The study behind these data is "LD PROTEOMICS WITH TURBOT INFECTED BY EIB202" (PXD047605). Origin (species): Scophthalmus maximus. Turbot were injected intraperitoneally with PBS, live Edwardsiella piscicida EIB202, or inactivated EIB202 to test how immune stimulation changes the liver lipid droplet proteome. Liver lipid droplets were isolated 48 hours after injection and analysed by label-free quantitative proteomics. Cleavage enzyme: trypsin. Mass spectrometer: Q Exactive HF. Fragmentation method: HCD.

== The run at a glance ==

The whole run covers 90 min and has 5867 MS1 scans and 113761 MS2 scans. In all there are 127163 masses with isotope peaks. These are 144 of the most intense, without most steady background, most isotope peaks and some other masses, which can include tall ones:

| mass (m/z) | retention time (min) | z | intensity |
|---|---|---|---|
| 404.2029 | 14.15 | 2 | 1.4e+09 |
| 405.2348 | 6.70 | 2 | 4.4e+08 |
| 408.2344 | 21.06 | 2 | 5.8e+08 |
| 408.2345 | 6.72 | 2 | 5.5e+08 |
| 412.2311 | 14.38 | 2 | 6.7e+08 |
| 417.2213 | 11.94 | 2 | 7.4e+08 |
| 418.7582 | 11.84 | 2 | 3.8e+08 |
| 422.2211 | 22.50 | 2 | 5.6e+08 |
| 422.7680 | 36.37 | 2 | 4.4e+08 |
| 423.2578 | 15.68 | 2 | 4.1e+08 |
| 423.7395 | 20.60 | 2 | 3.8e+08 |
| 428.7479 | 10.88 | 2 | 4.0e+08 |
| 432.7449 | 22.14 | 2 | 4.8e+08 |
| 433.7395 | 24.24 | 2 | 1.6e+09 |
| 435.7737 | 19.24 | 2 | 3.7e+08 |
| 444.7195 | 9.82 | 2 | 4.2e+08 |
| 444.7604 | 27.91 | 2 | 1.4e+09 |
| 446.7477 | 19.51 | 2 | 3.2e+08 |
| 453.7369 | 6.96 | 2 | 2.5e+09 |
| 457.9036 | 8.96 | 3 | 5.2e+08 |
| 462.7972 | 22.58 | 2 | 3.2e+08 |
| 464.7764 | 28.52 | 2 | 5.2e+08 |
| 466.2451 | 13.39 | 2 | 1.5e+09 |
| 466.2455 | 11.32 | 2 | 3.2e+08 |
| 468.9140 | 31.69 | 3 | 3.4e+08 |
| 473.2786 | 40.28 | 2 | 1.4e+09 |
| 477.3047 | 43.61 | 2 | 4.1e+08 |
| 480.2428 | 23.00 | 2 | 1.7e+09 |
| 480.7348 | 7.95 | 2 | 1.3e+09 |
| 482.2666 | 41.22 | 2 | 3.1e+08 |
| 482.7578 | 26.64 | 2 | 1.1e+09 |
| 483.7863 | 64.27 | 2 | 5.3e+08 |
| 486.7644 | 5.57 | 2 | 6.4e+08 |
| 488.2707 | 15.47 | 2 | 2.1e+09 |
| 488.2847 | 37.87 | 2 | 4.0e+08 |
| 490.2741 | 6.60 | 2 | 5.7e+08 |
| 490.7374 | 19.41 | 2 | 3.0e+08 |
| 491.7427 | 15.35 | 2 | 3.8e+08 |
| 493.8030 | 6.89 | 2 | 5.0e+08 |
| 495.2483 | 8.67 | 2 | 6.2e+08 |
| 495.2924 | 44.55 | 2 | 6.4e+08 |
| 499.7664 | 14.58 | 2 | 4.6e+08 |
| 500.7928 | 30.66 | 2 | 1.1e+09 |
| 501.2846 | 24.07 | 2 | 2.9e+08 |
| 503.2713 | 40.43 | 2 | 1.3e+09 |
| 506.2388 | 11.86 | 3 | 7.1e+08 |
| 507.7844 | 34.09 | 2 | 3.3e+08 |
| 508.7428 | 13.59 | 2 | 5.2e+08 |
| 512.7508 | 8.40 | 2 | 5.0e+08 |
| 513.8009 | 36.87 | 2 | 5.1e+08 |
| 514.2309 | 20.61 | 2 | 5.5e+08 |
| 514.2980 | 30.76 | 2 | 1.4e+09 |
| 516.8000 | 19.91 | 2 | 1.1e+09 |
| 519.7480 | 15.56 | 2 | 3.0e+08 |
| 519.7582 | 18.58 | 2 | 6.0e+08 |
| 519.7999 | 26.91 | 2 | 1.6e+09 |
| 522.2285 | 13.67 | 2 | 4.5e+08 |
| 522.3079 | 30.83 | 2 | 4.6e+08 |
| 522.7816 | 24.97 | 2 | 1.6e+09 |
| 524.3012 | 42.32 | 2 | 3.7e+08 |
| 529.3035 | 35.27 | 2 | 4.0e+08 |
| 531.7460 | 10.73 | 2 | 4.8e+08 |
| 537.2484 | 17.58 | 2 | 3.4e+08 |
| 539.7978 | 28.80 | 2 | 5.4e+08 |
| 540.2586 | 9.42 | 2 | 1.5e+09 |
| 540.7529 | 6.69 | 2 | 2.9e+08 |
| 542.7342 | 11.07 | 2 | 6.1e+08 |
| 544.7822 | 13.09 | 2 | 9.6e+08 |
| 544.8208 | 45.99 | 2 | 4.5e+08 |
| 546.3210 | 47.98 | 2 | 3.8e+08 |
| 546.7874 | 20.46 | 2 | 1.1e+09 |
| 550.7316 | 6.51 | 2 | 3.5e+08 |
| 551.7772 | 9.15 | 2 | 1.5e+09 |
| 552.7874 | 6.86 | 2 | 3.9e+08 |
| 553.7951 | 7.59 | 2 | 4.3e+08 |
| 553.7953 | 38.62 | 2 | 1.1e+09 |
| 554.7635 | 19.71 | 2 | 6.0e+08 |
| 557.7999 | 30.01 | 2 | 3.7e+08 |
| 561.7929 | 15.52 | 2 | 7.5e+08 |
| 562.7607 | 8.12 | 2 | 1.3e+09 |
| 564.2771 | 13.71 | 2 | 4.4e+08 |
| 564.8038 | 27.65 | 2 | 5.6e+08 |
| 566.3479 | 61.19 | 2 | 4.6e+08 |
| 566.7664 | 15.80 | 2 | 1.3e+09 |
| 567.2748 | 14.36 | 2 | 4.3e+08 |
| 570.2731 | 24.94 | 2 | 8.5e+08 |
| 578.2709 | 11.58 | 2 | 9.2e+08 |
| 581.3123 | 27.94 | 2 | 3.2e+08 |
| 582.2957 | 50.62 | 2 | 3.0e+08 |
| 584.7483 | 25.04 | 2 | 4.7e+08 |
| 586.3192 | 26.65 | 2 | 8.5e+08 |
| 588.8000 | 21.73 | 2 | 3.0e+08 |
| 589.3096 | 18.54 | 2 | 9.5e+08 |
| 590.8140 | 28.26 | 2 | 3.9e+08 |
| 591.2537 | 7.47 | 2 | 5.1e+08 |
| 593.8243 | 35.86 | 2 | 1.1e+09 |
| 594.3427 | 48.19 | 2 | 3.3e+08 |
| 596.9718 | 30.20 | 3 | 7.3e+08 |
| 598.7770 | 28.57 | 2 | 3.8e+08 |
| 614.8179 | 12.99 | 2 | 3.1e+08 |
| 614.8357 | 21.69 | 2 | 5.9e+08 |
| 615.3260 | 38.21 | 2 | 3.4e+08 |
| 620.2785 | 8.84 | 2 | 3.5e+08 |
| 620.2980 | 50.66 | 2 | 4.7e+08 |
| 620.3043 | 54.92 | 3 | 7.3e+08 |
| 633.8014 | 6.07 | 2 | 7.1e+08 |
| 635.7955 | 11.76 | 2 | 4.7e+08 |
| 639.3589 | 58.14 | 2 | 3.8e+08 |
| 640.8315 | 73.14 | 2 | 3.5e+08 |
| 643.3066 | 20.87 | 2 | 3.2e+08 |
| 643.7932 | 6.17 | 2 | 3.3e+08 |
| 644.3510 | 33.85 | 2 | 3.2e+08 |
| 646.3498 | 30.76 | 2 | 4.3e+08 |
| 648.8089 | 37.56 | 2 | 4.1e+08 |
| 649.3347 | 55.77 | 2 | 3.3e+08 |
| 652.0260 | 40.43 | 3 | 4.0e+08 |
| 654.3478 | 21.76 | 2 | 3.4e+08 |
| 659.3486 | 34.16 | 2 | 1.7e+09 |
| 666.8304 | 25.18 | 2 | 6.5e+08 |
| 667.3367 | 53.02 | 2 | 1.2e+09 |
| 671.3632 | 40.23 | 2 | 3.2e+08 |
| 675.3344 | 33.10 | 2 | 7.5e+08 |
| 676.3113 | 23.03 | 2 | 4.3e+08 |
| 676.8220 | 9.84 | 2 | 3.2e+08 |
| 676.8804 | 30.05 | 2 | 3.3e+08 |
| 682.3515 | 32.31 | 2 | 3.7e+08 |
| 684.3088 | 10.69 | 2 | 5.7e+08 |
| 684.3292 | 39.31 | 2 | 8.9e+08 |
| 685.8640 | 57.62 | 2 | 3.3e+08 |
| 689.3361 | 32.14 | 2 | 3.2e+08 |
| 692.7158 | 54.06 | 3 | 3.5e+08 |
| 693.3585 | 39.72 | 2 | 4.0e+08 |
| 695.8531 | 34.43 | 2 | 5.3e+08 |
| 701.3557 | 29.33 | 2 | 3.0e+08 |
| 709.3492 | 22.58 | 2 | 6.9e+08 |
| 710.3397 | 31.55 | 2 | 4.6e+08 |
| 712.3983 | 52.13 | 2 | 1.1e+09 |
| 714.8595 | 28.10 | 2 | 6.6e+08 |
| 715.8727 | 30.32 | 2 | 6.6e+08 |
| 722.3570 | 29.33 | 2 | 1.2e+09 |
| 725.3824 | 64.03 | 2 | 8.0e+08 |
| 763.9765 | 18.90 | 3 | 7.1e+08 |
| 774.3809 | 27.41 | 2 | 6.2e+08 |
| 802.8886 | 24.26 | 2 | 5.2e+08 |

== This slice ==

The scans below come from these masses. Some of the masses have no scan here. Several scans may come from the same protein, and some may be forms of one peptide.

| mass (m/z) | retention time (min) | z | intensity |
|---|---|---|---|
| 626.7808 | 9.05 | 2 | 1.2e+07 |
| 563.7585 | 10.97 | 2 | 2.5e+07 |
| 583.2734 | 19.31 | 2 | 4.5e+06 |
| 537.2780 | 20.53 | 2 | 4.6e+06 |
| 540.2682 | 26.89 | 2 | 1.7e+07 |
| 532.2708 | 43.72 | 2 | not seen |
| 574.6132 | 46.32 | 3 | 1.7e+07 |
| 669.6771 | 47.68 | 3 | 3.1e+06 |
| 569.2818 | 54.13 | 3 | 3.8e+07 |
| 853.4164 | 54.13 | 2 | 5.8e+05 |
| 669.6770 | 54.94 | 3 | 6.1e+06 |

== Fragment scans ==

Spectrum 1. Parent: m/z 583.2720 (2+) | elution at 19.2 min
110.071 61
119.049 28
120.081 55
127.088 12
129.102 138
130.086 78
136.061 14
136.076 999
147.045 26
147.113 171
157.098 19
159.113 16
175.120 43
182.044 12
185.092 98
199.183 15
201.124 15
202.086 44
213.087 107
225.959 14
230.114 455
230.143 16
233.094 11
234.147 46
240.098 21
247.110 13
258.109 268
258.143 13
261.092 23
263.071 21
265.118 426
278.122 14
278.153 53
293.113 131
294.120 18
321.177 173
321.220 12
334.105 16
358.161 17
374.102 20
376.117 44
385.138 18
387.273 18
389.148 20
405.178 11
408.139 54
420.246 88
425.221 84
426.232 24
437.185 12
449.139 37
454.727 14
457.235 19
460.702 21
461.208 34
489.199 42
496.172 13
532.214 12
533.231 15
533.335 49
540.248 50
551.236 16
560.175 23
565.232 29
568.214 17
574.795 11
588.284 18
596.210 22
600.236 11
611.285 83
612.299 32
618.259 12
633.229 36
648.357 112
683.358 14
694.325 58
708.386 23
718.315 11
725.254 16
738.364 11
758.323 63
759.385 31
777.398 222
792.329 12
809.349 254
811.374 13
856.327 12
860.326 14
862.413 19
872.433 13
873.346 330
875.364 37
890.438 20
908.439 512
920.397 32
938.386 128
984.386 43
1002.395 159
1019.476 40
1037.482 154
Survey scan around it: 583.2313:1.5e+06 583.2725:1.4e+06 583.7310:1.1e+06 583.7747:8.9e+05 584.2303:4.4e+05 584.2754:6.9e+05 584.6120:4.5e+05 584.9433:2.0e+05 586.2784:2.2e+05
Ion assignments:
- y(1)-H2O, 129.102
- y(1)-NH3, 130.086
- y(1), 147.113
- a(2), 230.114
- y(2), 234.147
- b(2)-H2O, 240.098
- b(2), 258.109
- y(3), 321.177
- EDL internal, 358.161
- MED internal, 376.117
- b(3), 389.148
- y(4), 420.246
- y(8)^2+, 454.727
- MEDL internal, 489.199
- y(5), 533.335
- y(6), 648.357
- y(7)-H2O, 759.385
- y(7), 777.398
- y(8)-H2O, 890.438
- y(8), 908.439
- y(9)-H2O, 1019.476
- y(9), 1037.482
Peptide: (+57.02)-AEMEDLVSSK, medium, 80%

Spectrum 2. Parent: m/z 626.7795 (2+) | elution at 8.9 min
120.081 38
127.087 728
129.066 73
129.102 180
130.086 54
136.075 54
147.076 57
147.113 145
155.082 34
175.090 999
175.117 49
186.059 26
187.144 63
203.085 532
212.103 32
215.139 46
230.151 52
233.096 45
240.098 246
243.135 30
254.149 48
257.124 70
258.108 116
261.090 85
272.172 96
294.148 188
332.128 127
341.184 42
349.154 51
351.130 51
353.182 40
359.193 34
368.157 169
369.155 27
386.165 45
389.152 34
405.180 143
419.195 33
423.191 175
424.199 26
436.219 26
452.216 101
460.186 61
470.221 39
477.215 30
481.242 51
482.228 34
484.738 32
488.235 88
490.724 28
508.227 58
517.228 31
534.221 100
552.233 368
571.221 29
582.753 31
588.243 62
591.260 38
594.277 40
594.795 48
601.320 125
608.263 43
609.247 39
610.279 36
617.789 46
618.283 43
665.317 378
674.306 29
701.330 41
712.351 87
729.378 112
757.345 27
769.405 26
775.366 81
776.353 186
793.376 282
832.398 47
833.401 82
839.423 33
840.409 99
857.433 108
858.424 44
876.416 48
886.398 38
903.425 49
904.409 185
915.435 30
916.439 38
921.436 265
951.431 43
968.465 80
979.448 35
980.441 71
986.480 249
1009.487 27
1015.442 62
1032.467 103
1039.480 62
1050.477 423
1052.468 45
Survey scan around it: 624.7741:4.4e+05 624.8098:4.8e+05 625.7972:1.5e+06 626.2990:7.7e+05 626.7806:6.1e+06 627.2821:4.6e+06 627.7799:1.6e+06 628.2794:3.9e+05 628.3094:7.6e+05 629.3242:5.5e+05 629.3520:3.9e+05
Ion assignments:
- y(1)-H2O, 129.102
- y(1)-NH3, 130.086
- y(1), 147.113
- a(2), 175.090
- b(2), 203.085
- LE-CO internal, 215.139
- y(2)-CH4SO, 230.151
- ME-CO internal, 233.096
- EQ-H2O internal, 240.098
- LE internal, 243.135
- QQ internal, 257.124
- EQ internal, 258.108
- ME internal, 261.090
- y(2), 294.148
- b(3), 332.128
- y(3)-CH4SO, 359.193
- EQQ-H2O internal, 368.157
- EQQ internal, 386.165
- MEQ internal, 389.152
- y(3)-H2O, 405.180
- y(3), 423.191
- y(7)-H2O^2+, 452.216
- b(4), 460.186
- y(4)-CH4SO, 488.235
- y(8)-NH3^2+, 517.228
- y(4)-H2O, 534.221
- y(4), 552.233
- b(5)-NH3, 571.221
- y(9)-NH3^2+, 582.753
- b(5), 588.243
- y(9)^2+, 591.260
- y(5)-CH4SO, 601.320
- y(5), 665.317
- b(6), 701.330
- y(6)-CH4SO, 729.378
- y(6)-H2O, 775.366
- y(6)-NH3, 776.353
- y(6), 793.376
- y(7)-CH4SO, 857.433
- y(7)-H2O, 903.425
- y(7)-NH3, 904.409
- y(7), 921.436
- y(8)-CH4SO, 986.480
- y(8)-H2O, 1032.467
- y(8), 1050.477
Peptide: AMEQQLEEM(+15.99)K, high, 99%

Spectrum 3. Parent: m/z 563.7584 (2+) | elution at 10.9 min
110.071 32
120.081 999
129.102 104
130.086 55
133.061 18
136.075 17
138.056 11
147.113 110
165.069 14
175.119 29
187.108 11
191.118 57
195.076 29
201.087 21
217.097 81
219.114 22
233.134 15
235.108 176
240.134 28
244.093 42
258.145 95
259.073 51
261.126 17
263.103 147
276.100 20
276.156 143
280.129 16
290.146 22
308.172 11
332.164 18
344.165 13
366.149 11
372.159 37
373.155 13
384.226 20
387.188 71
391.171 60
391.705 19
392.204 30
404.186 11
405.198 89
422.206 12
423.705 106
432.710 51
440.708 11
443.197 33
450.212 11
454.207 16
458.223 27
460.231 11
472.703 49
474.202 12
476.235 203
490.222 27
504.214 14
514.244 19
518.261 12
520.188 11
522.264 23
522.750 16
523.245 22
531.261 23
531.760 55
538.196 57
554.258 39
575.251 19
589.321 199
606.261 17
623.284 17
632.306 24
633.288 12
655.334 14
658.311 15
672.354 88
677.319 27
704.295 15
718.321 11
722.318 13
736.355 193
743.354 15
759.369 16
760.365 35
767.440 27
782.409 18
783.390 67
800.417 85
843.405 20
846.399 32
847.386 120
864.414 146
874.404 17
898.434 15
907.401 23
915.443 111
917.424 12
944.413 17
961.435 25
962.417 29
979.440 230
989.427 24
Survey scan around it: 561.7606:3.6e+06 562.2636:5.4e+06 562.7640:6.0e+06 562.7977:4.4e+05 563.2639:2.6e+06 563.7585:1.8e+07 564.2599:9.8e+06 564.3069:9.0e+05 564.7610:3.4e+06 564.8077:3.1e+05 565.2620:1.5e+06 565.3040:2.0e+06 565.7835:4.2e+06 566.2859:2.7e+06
Ion assignments:
- immonium F, 120.081
- y(1)-H2O, 129.102
- y(1)-NH3, 130.086
- y(1), 147.113
- AE internal, 201.087
- M(+15.99)L-CO internal, 233.134
- a(2), 235.108
- DQ internal, 244.093
- y(2)-H2O, 258.145
- M(+15.99)L internal, 261.126
- b(2), 263.103
- QM(+15.99) internal, 276.100
- y(2), 276.156
- M(+15.99)LA internal, 332.164
- b(3)-H2O, 373.155
- y(3)-H2O, 387.188
- y(3), 405.198
- y(7)-H2O^2+, 423.705
- y(7)^2+, 432.710
- y(4)-H2O, 458.223
- b(4)-CH4SO, 474.202
- y(4), 476.235
- y(8)^2+, 490.222
- DQM(+15.99)L internal, 504.214
- b(4)-H2O, 520.188
- precursor-CH4SO^2+, 531.760
- b(4), 538.196
- y(5), 589.321
- y(6)-CH4SO, 672.354
- b(6), 722.318
- y(6), 736.355
- y(7)-CH4SO, 800.417
- y(7)-H2O, 846.399
- y(7)-NH3, 847.386
- y(7), 864.414
- y(8)-CH4SO, 915.443
- y(8)-H2O, 961.435
- y(8)-NH3, 962.417
- y(8), 979.440
Peptide: FDQM(+15.99)LAEEK, high, 99%

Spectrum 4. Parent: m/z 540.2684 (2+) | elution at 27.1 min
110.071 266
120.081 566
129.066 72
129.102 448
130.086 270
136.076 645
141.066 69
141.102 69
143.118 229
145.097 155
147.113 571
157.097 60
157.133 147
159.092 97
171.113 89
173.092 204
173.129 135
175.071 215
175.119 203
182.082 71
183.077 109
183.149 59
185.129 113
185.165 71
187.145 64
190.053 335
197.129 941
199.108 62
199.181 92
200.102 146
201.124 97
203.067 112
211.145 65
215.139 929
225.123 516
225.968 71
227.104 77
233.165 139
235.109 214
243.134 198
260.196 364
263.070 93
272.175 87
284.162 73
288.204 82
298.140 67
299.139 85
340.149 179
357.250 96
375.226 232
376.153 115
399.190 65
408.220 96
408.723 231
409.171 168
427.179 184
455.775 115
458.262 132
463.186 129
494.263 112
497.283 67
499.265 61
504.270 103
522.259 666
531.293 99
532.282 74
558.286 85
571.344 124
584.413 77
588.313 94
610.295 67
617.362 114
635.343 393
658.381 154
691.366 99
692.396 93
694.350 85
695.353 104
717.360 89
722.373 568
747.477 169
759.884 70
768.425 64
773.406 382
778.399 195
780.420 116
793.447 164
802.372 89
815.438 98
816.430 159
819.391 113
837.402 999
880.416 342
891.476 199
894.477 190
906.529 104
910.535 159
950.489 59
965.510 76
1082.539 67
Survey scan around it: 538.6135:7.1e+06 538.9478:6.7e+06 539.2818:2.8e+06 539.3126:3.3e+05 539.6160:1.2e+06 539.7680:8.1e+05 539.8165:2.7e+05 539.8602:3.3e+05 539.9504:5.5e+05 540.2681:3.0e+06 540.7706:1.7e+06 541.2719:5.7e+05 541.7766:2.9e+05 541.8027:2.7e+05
Ion assignments:
- y(1)-H2O, 129.102
- y(1)-NH3, 130.086
- y(1), 147.113
- a(2), 215.139
- b(2)-H2O, 225.123
- b(2), 243.134
- y(2), 260.196
- b(3)-H2O, 340.149
- y(3), 375.226
- LM(+15.99)D internal, 376.153
- b(4)-H2O, 427.179
- y(4)-CH4SO, 458.262
- DSLM(+15.99) internal, 463.186
- y(4), 522.259
- y(5)-CH4SO, 571.344
- y(5), 635.343
- y(6)-CH4SO, 658.381
- y(6), 722.373
- y(7)-CH4SO, 773.406
- y(7)-H2O, 819.391
- y(7), 837.402
- y(8), 950.489
Peptide: ELDSLM(+15.99)DIK, high, 99%

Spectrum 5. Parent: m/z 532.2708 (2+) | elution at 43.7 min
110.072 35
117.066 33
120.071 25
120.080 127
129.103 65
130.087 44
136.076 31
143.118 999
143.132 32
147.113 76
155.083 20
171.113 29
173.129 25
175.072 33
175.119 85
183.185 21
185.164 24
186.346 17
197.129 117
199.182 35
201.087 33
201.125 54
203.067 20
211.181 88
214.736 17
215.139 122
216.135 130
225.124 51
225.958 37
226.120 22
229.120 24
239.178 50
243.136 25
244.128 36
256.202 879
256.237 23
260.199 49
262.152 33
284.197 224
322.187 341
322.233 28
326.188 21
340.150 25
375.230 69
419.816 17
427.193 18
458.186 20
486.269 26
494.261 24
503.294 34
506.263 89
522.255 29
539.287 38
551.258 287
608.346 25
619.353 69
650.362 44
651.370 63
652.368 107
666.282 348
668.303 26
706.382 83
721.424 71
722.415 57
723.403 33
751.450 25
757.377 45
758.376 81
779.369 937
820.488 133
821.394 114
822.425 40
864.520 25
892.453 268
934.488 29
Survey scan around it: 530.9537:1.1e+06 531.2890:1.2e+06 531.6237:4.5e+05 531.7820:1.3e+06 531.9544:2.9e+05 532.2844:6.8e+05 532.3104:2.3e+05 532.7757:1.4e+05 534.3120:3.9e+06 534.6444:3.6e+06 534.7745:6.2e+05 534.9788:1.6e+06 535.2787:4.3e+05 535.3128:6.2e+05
Against scan 4, this peptide measures about 16.00 Da lighter. The peaks in common include scan 4's b(2), y(1), y(2) and y(3). Moved by the same mass: scan 4's y(4) to 506.263, y(5) to 619.353, y(6) to 706.382, y(7) to 821.394, y(8) to 934.488.
Ion assignments:
- y(1)-H2O, 129.103
- y(1)-NH3, 130.087
- y(1), 147.113
- a(2), 215.139
- b(2)-H2O, 225.124
- b(2), 243.136
- y(2), 260.199
- b(3)-H2O, 340.150
- y(3), 375.230
- y(4), 506.263
- y(5), 619.353
- y(6), 706.382
- y(7), 821.394
- y(8), 934.488
Peptide: ELDSLMDIK, fairly high, 90%

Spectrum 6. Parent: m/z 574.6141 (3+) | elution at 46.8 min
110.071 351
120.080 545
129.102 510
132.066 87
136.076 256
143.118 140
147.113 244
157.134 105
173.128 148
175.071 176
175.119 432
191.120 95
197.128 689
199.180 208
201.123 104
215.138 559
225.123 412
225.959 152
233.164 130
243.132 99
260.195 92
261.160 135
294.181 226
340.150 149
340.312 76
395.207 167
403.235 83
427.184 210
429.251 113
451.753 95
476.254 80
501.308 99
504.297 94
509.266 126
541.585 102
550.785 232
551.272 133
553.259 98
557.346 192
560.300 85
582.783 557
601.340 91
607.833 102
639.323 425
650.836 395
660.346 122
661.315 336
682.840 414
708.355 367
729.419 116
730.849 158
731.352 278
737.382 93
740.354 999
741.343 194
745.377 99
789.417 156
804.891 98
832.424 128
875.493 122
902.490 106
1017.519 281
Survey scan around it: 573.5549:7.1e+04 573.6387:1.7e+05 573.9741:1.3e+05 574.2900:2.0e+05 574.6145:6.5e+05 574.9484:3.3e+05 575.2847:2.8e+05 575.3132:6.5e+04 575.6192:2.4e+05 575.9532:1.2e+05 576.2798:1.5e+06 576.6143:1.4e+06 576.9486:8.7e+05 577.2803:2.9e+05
Against scan 4, this peptide measures about 642.30 Da heavier. Recurring here: scan 4's b(2). Shifted by that mass: that scan's y(1) to 789.417 (y(6) here), y(2) to 902.490 (y(7) here), y(3) to 1017.519 (y(8) here).
Ion assignments:
- SL-CO internal, 173.128
- y(1), 175.119
- SL internal, 201.123
- a(2), 215.138
- b(2)-H2O, 225.123
- b(2), 243.132
- b(3)-H2O, 340.150
- y(6)^2+, 395.207
- y(3), 403.235
- b(4)-H2O, 427.184
- y(7)^2+, 451.753
- y(8)^2+, 509.266
- y(9)-CH4SO^2+, 550.785
- y(9)^2+, 582.783
- y(10)^2+, 639.323
- y(11)-CH4SO^2+, 650.836
- y(5), 661.315
- y(11)^2+, 682.840
- y(12)-CH4SO^2+, 708.355
- y(12)-H2O^2+, 731.352
- y(12)^2+, 740.354
- y(6), 789.417
- y(7), 902.490
- y(8), 1017.519
Peptide: ELDSLM(+15.99)DIKEELDR, high, 99%

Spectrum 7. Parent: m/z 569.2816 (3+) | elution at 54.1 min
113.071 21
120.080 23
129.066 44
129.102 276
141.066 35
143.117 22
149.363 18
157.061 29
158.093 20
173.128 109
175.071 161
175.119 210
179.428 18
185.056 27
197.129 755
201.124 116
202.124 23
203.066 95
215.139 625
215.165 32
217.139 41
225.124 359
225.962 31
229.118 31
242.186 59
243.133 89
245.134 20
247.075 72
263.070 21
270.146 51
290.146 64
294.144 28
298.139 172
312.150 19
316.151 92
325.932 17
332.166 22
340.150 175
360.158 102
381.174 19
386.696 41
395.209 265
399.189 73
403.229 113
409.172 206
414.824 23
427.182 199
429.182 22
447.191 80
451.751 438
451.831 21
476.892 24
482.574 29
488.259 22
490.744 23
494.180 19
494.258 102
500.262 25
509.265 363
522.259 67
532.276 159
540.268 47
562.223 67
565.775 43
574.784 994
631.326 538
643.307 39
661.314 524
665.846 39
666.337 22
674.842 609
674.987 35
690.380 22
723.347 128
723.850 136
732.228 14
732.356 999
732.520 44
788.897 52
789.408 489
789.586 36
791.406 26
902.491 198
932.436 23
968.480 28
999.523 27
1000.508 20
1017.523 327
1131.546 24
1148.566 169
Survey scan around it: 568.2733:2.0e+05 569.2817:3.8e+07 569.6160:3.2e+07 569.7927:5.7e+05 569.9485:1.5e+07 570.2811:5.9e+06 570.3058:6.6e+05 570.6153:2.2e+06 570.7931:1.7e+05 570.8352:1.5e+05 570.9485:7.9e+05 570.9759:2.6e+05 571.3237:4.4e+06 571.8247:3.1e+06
Relative to scan 6, the neutral mass is about 16.00 Da lighter. The peaks in common include scan 6's y(3), y(5), y(6), y(6)^2+, y(7), y(7)^2+, y(8) and y(8)^2+. Shifted by that mass, divided by the ion's charge: that scan's y(9)^2+ to 574.784, y(10)^2+ to 631.326, y(11)^2+ to 674.842, y(12)^2+ to 732.356.
Ion assignments:
- y(1)-NH3, 158.093
- SL-CO internal, 173.128
- DS-CO internal, 175.071
- y(1), 175.119
- DS-H2O internal, 185.056
- SL internal, 201.124
- SL internal M+1, 202.124
- DS internal, 203.066
- a(2), 215.139
- b(2)-H2O, 225.124
- LD internal, 229.118
- IK internal, 242.186
- b(2), 243.133
- MD internal, 247.075
- y(2), 290.146
- LDS-H2O internal, 298.139
- LDS internal, 316.151
- SLM internal, 332.166
- b(3)-H2O, 340.150
- LMD internal, 360.158
- y(6)-NH3^2+, 386.696
- y(6)^2+, 395.209
- y(3), 403.229
- b(4)-H2O, 427.182
- DSLM internal, 447.191
- y(7)^2+, 451.751
- y(8)-H2O^2+, 500.262
- y(8)^2+, 509.265
- y(4), 532.276
- b(5)-H2O, 540.268
- y(9)-H2O^2+, 565.775
- y(9)^2+, 574.784
- y(10)^2+, 631.326
- y(5)-H2O, 643.307
- y(5), 661.314
- y(11)^2+, 674.842
- y(12)-H2O^2+, 723.347
- y(12)-H2O^2+ M+1, 723.850
- y(12)^2+, 732.356
- y(13)^2+, 788.897
- y(6), 789.408
- y(7), 902.491
- y(8), 1017.523
- y(9), 1148.566
Peptide: ELDSLMDIKEELDR, high, 99%

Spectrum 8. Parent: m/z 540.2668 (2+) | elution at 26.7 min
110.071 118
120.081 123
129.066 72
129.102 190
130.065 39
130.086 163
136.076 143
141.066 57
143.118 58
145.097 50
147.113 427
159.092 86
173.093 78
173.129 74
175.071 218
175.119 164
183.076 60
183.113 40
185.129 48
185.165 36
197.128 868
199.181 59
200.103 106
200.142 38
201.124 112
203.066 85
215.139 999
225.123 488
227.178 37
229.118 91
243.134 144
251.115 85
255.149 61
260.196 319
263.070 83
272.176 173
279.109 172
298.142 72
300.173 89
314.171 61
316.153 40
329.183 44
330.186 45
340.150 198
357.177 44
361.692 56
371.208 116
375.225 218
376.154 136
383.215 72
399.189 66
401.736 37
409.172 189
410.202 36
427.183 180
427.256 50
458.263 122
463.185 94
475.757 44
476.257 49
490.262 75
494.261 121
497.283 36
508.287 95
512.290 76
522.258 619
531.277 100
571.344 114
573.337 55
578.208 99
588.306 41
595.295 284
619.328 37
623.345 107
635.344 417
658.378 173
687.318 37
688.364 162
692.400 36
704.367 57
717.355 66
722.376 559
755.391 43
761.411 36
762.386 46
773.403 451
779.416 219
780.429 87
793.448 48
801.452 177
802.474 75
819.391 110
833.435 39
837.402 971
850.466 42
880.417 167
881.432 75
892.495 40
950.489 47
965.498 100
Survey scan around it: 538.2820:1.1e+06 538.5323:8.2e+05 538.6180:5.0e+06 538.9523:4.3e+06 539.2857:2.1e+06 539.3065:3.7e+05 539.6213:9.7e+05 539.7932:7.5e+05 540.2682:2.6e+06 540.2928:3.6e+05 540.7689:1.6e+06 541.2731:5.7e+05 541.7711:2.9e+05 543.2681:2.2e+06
Same precursor as scan 4 and at about the same time. Recurring here: that scan's y(1), y(2), y(3), y(4), y(5), y(6), y(7) and y(8).
Ion assignments:
- y(1)-H2O, 129.102
- y(1)-NH3, 130.086
- y(1), 147.113
- SL-CO internal, 173.129
- DS-CO internal, 175.071
- SL-H2O internal, 183.113
- SL internal, 201.124
- DS internal, 203.066
- a(2), 215.139
- b(2)-H2O, 225.123
- LD internal, 229.118
- b(2), 243.134
- y(2), 260.196
- M(+15.99)D internal, 263.070
- LDS-H2O internal, 298.142
- LDS internal, 316.153
- b(3)-H2O, 340.150
- y(6)^2+, 361.692
- y(3), 375.225
- LM(+15.99)D internal, 376.154
- y(7)-H2O^2+, 410.202
- b(4)-H2O, 427.183
- y(4)-CH4SO, 458.263
- DSLM(+15.99) internal, 463.185
- y(4), 522.258
- y(5)-CH4SO, 571.344
- y(5), 635.344
- y(6)-CH4SO, 658.378
- y(6)-H2O, 704.367
- y(6), 722.376
- y(7)-CH4SO, 773.403
- y(7)-H2O, 819.391
- y(7), 837.402
- y(8), 950.489
Peptide: ELDSLM(+15.99)DIK, high, 99%
Further peaks fit a co-eluting peptide: WLAIPDHAR (2+, m/z 539.80): y(1) 175.119, b(2) 300.173, b(3) 371.208, y(3) 383.215, y(5) 595.295, y(7) 779.416, b(7) 833.435, y(8) 892.495

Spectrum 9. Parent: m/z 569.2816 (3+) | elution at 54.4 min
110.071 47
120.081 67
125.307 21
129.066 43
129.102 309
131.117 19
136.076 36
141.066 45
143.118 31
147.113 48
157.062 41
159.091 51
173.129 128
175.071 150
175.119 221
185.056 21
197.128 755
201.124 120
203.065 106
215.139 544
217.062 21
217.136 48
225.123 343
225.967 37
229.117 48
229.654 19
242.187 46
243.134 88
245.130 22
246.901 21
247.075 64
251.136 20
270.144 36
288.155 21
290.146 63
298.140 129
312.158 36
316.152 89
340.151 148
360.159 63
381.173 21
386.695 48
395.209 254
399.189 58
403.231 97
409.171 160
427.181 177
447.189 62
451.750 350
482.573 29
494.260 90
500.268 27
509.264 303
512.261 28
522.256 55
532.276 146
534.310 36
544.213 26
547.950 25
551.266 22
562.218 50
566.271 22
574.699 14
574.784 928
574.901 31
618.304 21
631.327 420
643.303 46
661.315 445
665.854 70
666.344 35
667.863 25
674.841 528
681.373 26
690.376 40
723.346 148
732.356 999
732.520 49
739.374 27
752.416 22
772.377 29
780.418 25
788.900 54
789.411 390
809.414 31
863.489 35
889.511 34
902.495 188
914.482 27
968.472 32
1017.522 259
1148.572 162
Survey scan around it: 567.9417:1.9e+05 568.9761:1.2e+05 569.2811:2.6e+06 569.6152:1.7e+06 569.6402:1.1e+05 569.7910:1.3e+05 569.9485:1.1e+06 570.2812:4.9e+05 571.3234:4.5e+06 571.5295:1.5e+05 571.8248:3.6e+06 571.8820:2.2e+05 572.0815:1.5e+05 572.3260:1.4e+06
The same precursor as scan 7 and at about the same time. The peaks in common include scan 7's y(8), y(8)^2+, y(9), y(9)^2+, y(10)^2+, y(11)^2+, y(12)^2+ and y(13)^2+.
Ion assignments:
- SL-CO internal, 173.129
- DS-CO internal, 175.071
- y(1), 175.119
- DS-H2O internal, 185.056
- SL internal, 201.124
- DS internal, 203.065
- a(2), 215.139
- LM-CO internal, 217.136
- b(2)-H2O, 225.123
- LD internal, 229.117
- IK internal, 242.187
- b(2), 243.134
- LM internal, 245.130
- MD internal, 247.075
- y(2), 290.146
- LDS-H2O internal, 298.140
- LDS internal, 316.152
- b(3)-H2O, 340.151
- LMD internal, 360.159
- y(6)-NH3^2+, 386.695
- y(6)^2+, 395.209
- y(3), 403.231
- b(4)-H2O, 427.181
- DSLM internal, 447.189
- y(7)^2+, 451.750
- IKEE internal, 500.268
- y(8)^2+, 509.264
- y(4), 532.276
- y(9)-NH3^2+, 566.271
- y(9)^2+, 574.784
- y(10)^2+, 631.327
- y(5)-H2O, 643.303
- y(5), 661.315
- y(11)^2+, 674.841
- y(12)-H2O^2+, 723.346
- y(12)^2+, 732.356
- y(6)-NH3, 772.377
- y(13)^2+, 788.900
- y(6), 789.411
- y(7), 902.495
- y(8), 1017.522
- y(9), 1148.572
Peptide: ELDSLMDIKEELDR, high, 99%

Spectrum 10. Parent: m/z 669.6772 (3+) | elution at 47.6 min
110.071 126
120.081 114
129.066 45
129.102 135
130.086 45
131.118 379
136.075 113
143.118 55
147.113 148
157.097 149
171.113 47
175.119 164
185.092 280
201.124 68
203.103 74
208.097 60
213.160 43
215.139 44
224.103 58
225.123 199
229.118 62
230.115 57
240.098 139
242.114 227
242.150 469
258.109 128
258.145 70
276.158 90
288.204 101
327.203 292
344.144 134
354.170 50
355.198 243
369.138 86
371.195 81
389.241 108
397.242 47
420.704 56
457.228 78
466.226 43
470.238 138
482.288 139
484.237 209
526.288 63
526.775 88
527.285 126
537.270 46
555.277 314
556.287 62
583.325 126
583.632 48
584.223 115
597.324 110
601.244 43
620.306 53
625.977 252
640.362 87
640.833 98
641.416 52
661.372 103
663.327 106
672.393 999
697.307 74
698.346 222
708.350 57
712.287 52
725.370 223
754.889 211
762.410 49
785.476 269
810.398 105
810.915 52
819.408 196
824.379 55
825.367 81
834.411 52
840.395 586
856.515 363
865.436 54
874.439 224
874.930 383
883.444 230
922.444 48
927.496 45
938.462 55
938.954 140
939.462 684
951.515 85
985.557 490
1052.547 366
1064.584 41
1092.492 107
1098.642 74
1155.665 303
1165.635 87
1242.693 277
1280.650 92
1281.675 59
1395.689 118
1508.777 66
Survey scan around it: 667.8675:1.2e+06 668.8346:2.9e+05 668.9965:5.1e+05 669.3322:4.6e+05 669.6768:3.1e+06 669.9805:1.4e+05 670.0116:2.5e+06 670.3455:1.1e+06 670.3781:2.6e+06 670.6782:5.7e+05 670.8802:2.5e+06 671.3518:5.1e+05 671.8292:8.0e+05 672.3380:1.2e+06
Ion assignments:
- immonium H, 110.071
- y(1), 175.119
- b(2)-NH3, 225.123
- b(2), 242.150
- y(2), 288.204
- LDD internal, 344.144
- QEL internal, 371.195
- y(6)^2+, 420.704
- LDDL internal, 457.228
- y(7)^2+, 470.238
- y(3), 482.288
- y(8)^2+, 526.775
- y(9)^2+, 583.325
- y(10)^2+, 640.833
- y(11)^2+, 698.346
- y(5)-NH3, 708.350
- y(5), 725.370
- y(12)^2+, 754.889
- y(13)-H2O^2+, 810.398
- y(13)^2+, 819.408
- b(7)-H2O, 824.379
- b(7)-NH3, 825.367
- y(6), 840.395
- y(14)-H2O^2+, 874.439
- y(14)-NH3^2+, 874.930
- y(14)^2+, 883.444
- y(7)-NH3, 922.444
- y(15)-NH3^2+, 938.954
- y(7), 939.462
- y(8), 1052.547
- y(9), 1165.635
- y(10), 1280.650
- y(11), 1395.689
- y(12), 1508.777
Peptide: LQQELDDLLVDQDH(+57.02)LR, low, 45%; IQQELDDLLVDQDH(+57.02)LR, low, 45%

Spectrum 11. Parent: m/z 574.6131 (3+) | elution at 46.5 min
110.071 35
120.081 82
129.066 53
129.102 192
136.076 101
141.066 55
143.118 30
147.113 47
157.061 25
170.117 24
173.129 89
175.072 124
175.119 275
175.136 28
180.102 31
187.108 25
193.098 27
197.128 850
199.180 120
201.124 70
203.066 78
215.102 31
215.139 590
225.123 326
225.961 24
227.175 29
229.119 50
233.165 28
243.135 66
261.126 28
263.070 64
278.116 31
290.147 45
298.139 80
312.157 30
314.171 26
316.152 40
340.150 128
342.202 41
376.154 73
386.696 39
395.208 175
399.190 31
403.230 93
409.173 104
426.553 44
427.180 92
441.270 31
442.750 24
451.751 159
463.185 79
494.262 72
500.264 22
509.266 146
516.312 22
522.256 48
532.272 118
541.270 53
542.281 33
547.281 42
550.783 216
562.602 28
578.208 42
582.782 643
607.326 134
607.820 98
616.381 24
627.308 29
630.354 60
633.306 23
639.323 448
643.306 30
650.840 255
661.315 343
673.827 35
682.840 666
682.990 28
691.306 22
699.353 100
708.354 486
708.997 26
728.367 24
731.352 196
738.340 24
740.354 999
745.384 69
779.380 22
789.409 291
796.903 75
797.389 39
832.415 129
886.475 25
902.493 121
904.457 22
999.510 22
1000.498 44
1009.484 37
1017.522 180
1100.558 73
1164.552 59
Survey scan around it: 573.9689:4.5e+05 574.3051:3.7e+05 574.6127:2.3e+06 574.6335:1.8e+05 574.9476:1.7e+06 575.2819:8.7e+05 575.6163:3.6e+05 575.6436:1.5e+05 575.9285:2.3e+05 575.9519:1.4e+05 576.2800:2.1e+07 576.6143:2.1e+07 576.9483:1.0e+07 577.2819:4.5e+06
Same precursor as scan 6 and at about the same time. Recurring here: that scan's y(7), y(7)^2+, y(8), y(8)^2+, y(9)^2+, y(10)^2+, y(11)^2+ and y(12)^2+.
Ion assignments:
- SL-CO internal, 173.129
- DS-CO internal, 175.072
- y(1), 175.119
- SL internal, 201.124
- DS internal, 203.066
- a(2), 215.139
- b(2)-H2O, 225.123
- LD internal, 229.119
- b(2), 243.135
- LM(+15.99) internal, 261.126
- M(+15.99)D internal, 263.070
- y(2), 290.147
- LDS-H2O internal, 298.139
- LDS internal, 316.152
- b(3)-H2O, 340.150
- LM(+15.99)D internal, 376.154
- y(6)-NH3^2+, 386.696
- y(6)^2+, 395.208
- y(3), 403.230
- b(4)-H2O, 427.180
- y(7)-H2O^2+, 442.750
- y(7)^2+, 451.751
- DSLM(+15.99) internal, 463.185
- y(8)-H2O^2+, 500.264
- y(8)^2+, 509.266
- b(9)-H2O^2+, 522.256
- y(4), 532.272
- y(9)-CH4SO^2+, 550.783
- y(9)^2+, 582.782
- y(10)-CH4SO^2+, 607.326
- y(10)^2+, 639.323
- y(5)-H2O, 643.306
- y(11)-CH4SO^2+, 650.840
- y(5), 661.315
- y(11)^2+, 682.840
- y(12)-CH4SO^2+, 708.354
- y(12)-H2O^2+, 731.352
- y(12)^2+, 740.354
- y(6), 789.409
- y(13)^2+, 796.903
- y(7), 902.493
- y(8)-H2O, 999.510
- y(8)-NH3, 1000.498
- y(8), 1017.522
- y(9)-CH4SO, 1100.558
- y(9), 1164.552
Peptide: ELDSLM(+15.99)DIKEELDR, high, 99%

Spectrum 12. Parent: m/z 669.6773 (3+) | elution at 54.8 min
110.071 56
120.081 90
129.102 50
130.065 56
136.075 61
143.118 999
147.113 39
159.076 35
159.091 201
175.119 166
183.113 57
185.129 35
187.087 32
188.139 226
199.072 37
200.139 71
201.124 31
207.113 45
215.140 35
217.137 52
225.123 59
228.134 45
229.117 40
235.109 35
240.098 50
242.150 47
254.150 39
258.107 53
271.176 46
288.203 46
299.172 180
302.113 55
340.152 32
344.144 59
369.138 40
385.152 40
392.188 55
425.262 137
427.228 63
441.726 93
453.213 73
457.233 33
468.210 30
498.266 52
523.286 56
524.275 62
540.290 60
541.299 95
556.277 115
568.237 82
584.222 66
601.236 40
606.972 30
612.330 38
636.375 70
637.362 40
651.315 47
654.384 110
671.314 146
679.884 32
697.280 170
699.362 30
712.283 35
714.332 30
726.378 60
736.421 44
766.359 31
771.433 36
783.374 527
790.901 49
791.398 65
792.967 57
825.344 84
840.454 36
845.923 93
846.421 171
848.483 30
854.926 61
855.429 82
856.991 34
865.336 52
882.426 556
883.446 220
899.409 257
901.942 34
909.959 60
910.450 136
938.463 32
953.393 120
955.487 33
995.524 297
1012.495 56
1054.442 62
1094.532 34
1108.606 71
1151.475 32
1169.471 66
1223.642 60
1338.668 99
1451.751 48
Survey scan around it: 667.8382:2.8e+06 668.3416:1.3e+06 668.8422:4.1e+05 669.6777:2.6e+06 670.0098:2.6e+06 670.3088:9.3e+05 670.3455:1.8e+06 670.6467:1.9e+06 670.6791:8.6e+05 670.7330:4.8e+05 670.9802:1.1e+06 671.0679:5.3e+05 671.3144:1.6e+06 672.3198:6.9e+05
Ion assignments:
- immonium H, 110.071
- a(1), 143.118
- y(1), 175.119
- LD-CO internal, 201.124
- LD internal, 229.117
- QE-H2O internal, 240.098
- QE internal, 258.107
- a(2), 271.176
- y(2), 288.203
- b(2), 299.172
- LDD internal, 344.144
- y(6)^2+, 392.188
- y(3), 425.262
- b(3), 427.228
- y(7)^2+, 441.726
- LDDL internal, 457.233
- y(8)^2+, 498.266
- y(4), 540.290
- b(4), 556.277
- y(10)^2+, 612.330
- y(5)-NH3, 651.315
- y(12)^2+, 726.378
- y(6), 783.374
- y(13)^2+, 790.901
- y(13)^2+ M+1, 791.398
- y(14)-H2O^2+, 845.923
- y(14)-NH3^2+, 846.421
- y(14)^2+, 854.926
- y(14)^2+ M+1, 855.429
- b(7), 899.409
- y(15)-H2O^2+, 909.959
- y(15)-NH3^2+, 910.450
- y(8), 995.524
- b(8), 1012.495
- y(9), 1108.606
- y(10), 1223.642
- y(11), 1338.668
- y(12), 1451.751
Peptide: (+57.02)-LQQELDDLLVDQDHLR, very low, 35%; (+57.02)-IQQELDDLLVDQDHLR, very low, 35%

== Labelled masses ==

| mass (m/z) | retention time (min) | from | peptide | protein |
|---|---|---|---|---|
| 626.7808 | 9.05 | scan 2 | AMEQQLEEM(+15.99)K | Myosin-9 (A0A8D2ZMV8) |
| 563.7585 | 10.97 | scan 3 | FDQM(+15.99)LAEEK | Myosin-9 (A0A8D2ZMV8) |
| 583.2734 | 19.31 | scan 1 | (+57.02)-AEMEDLVSSK (uncertain) | Myosin-9 (A0A8D2ZMV8), if the peptide is right |
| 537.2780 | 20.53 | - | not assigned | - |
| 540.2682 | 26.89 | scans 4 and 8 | ELDSLM(+15.99)DIK | Myosin-9 (A0A8D2ZMV8) |
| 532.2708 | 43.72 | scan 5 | ELDSLMDIK | Myosin-9 (A0A8D2ZMV8) |
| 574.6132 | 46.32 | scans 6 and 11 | ELDSLM(+15.99)DIKEELDR | Myosin-9 (A0A8D2ZMV8) |
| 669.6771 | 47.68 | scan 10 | LQQELDDLLVDQDH(+57.02)LR (I or L uncertain) | Myosin-9 (A0A8D2ZMV8) |
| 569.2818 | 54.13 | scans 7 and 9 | ELDSLMDIKEELDR | Myosin-9 (A0A8D2ZMV8) |
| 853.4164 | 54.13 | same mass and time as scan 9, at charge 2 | ELDSLMDIKEELDR | Myosin-9 (A0A8D2ZMV8) |
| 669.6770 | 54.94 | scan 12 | (+57.02)-LQQELDDLLVDQDHLR (only a guess) | Myosin-9 (A0A8D2ZMV8), if the peptide is right |

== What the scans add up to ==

- Scans 2, 3, 4, 5, 6, 7, 8, 9, 10 and 11: 5 peptides of Myosin-9 (LOC118288546, A0A8D2ZMV8). These scans cover residues 1421-1436, 1449-1457, 1487-1500 and 1532-1541 of its 1959 residues. Scans 1 and 12 may belong here too.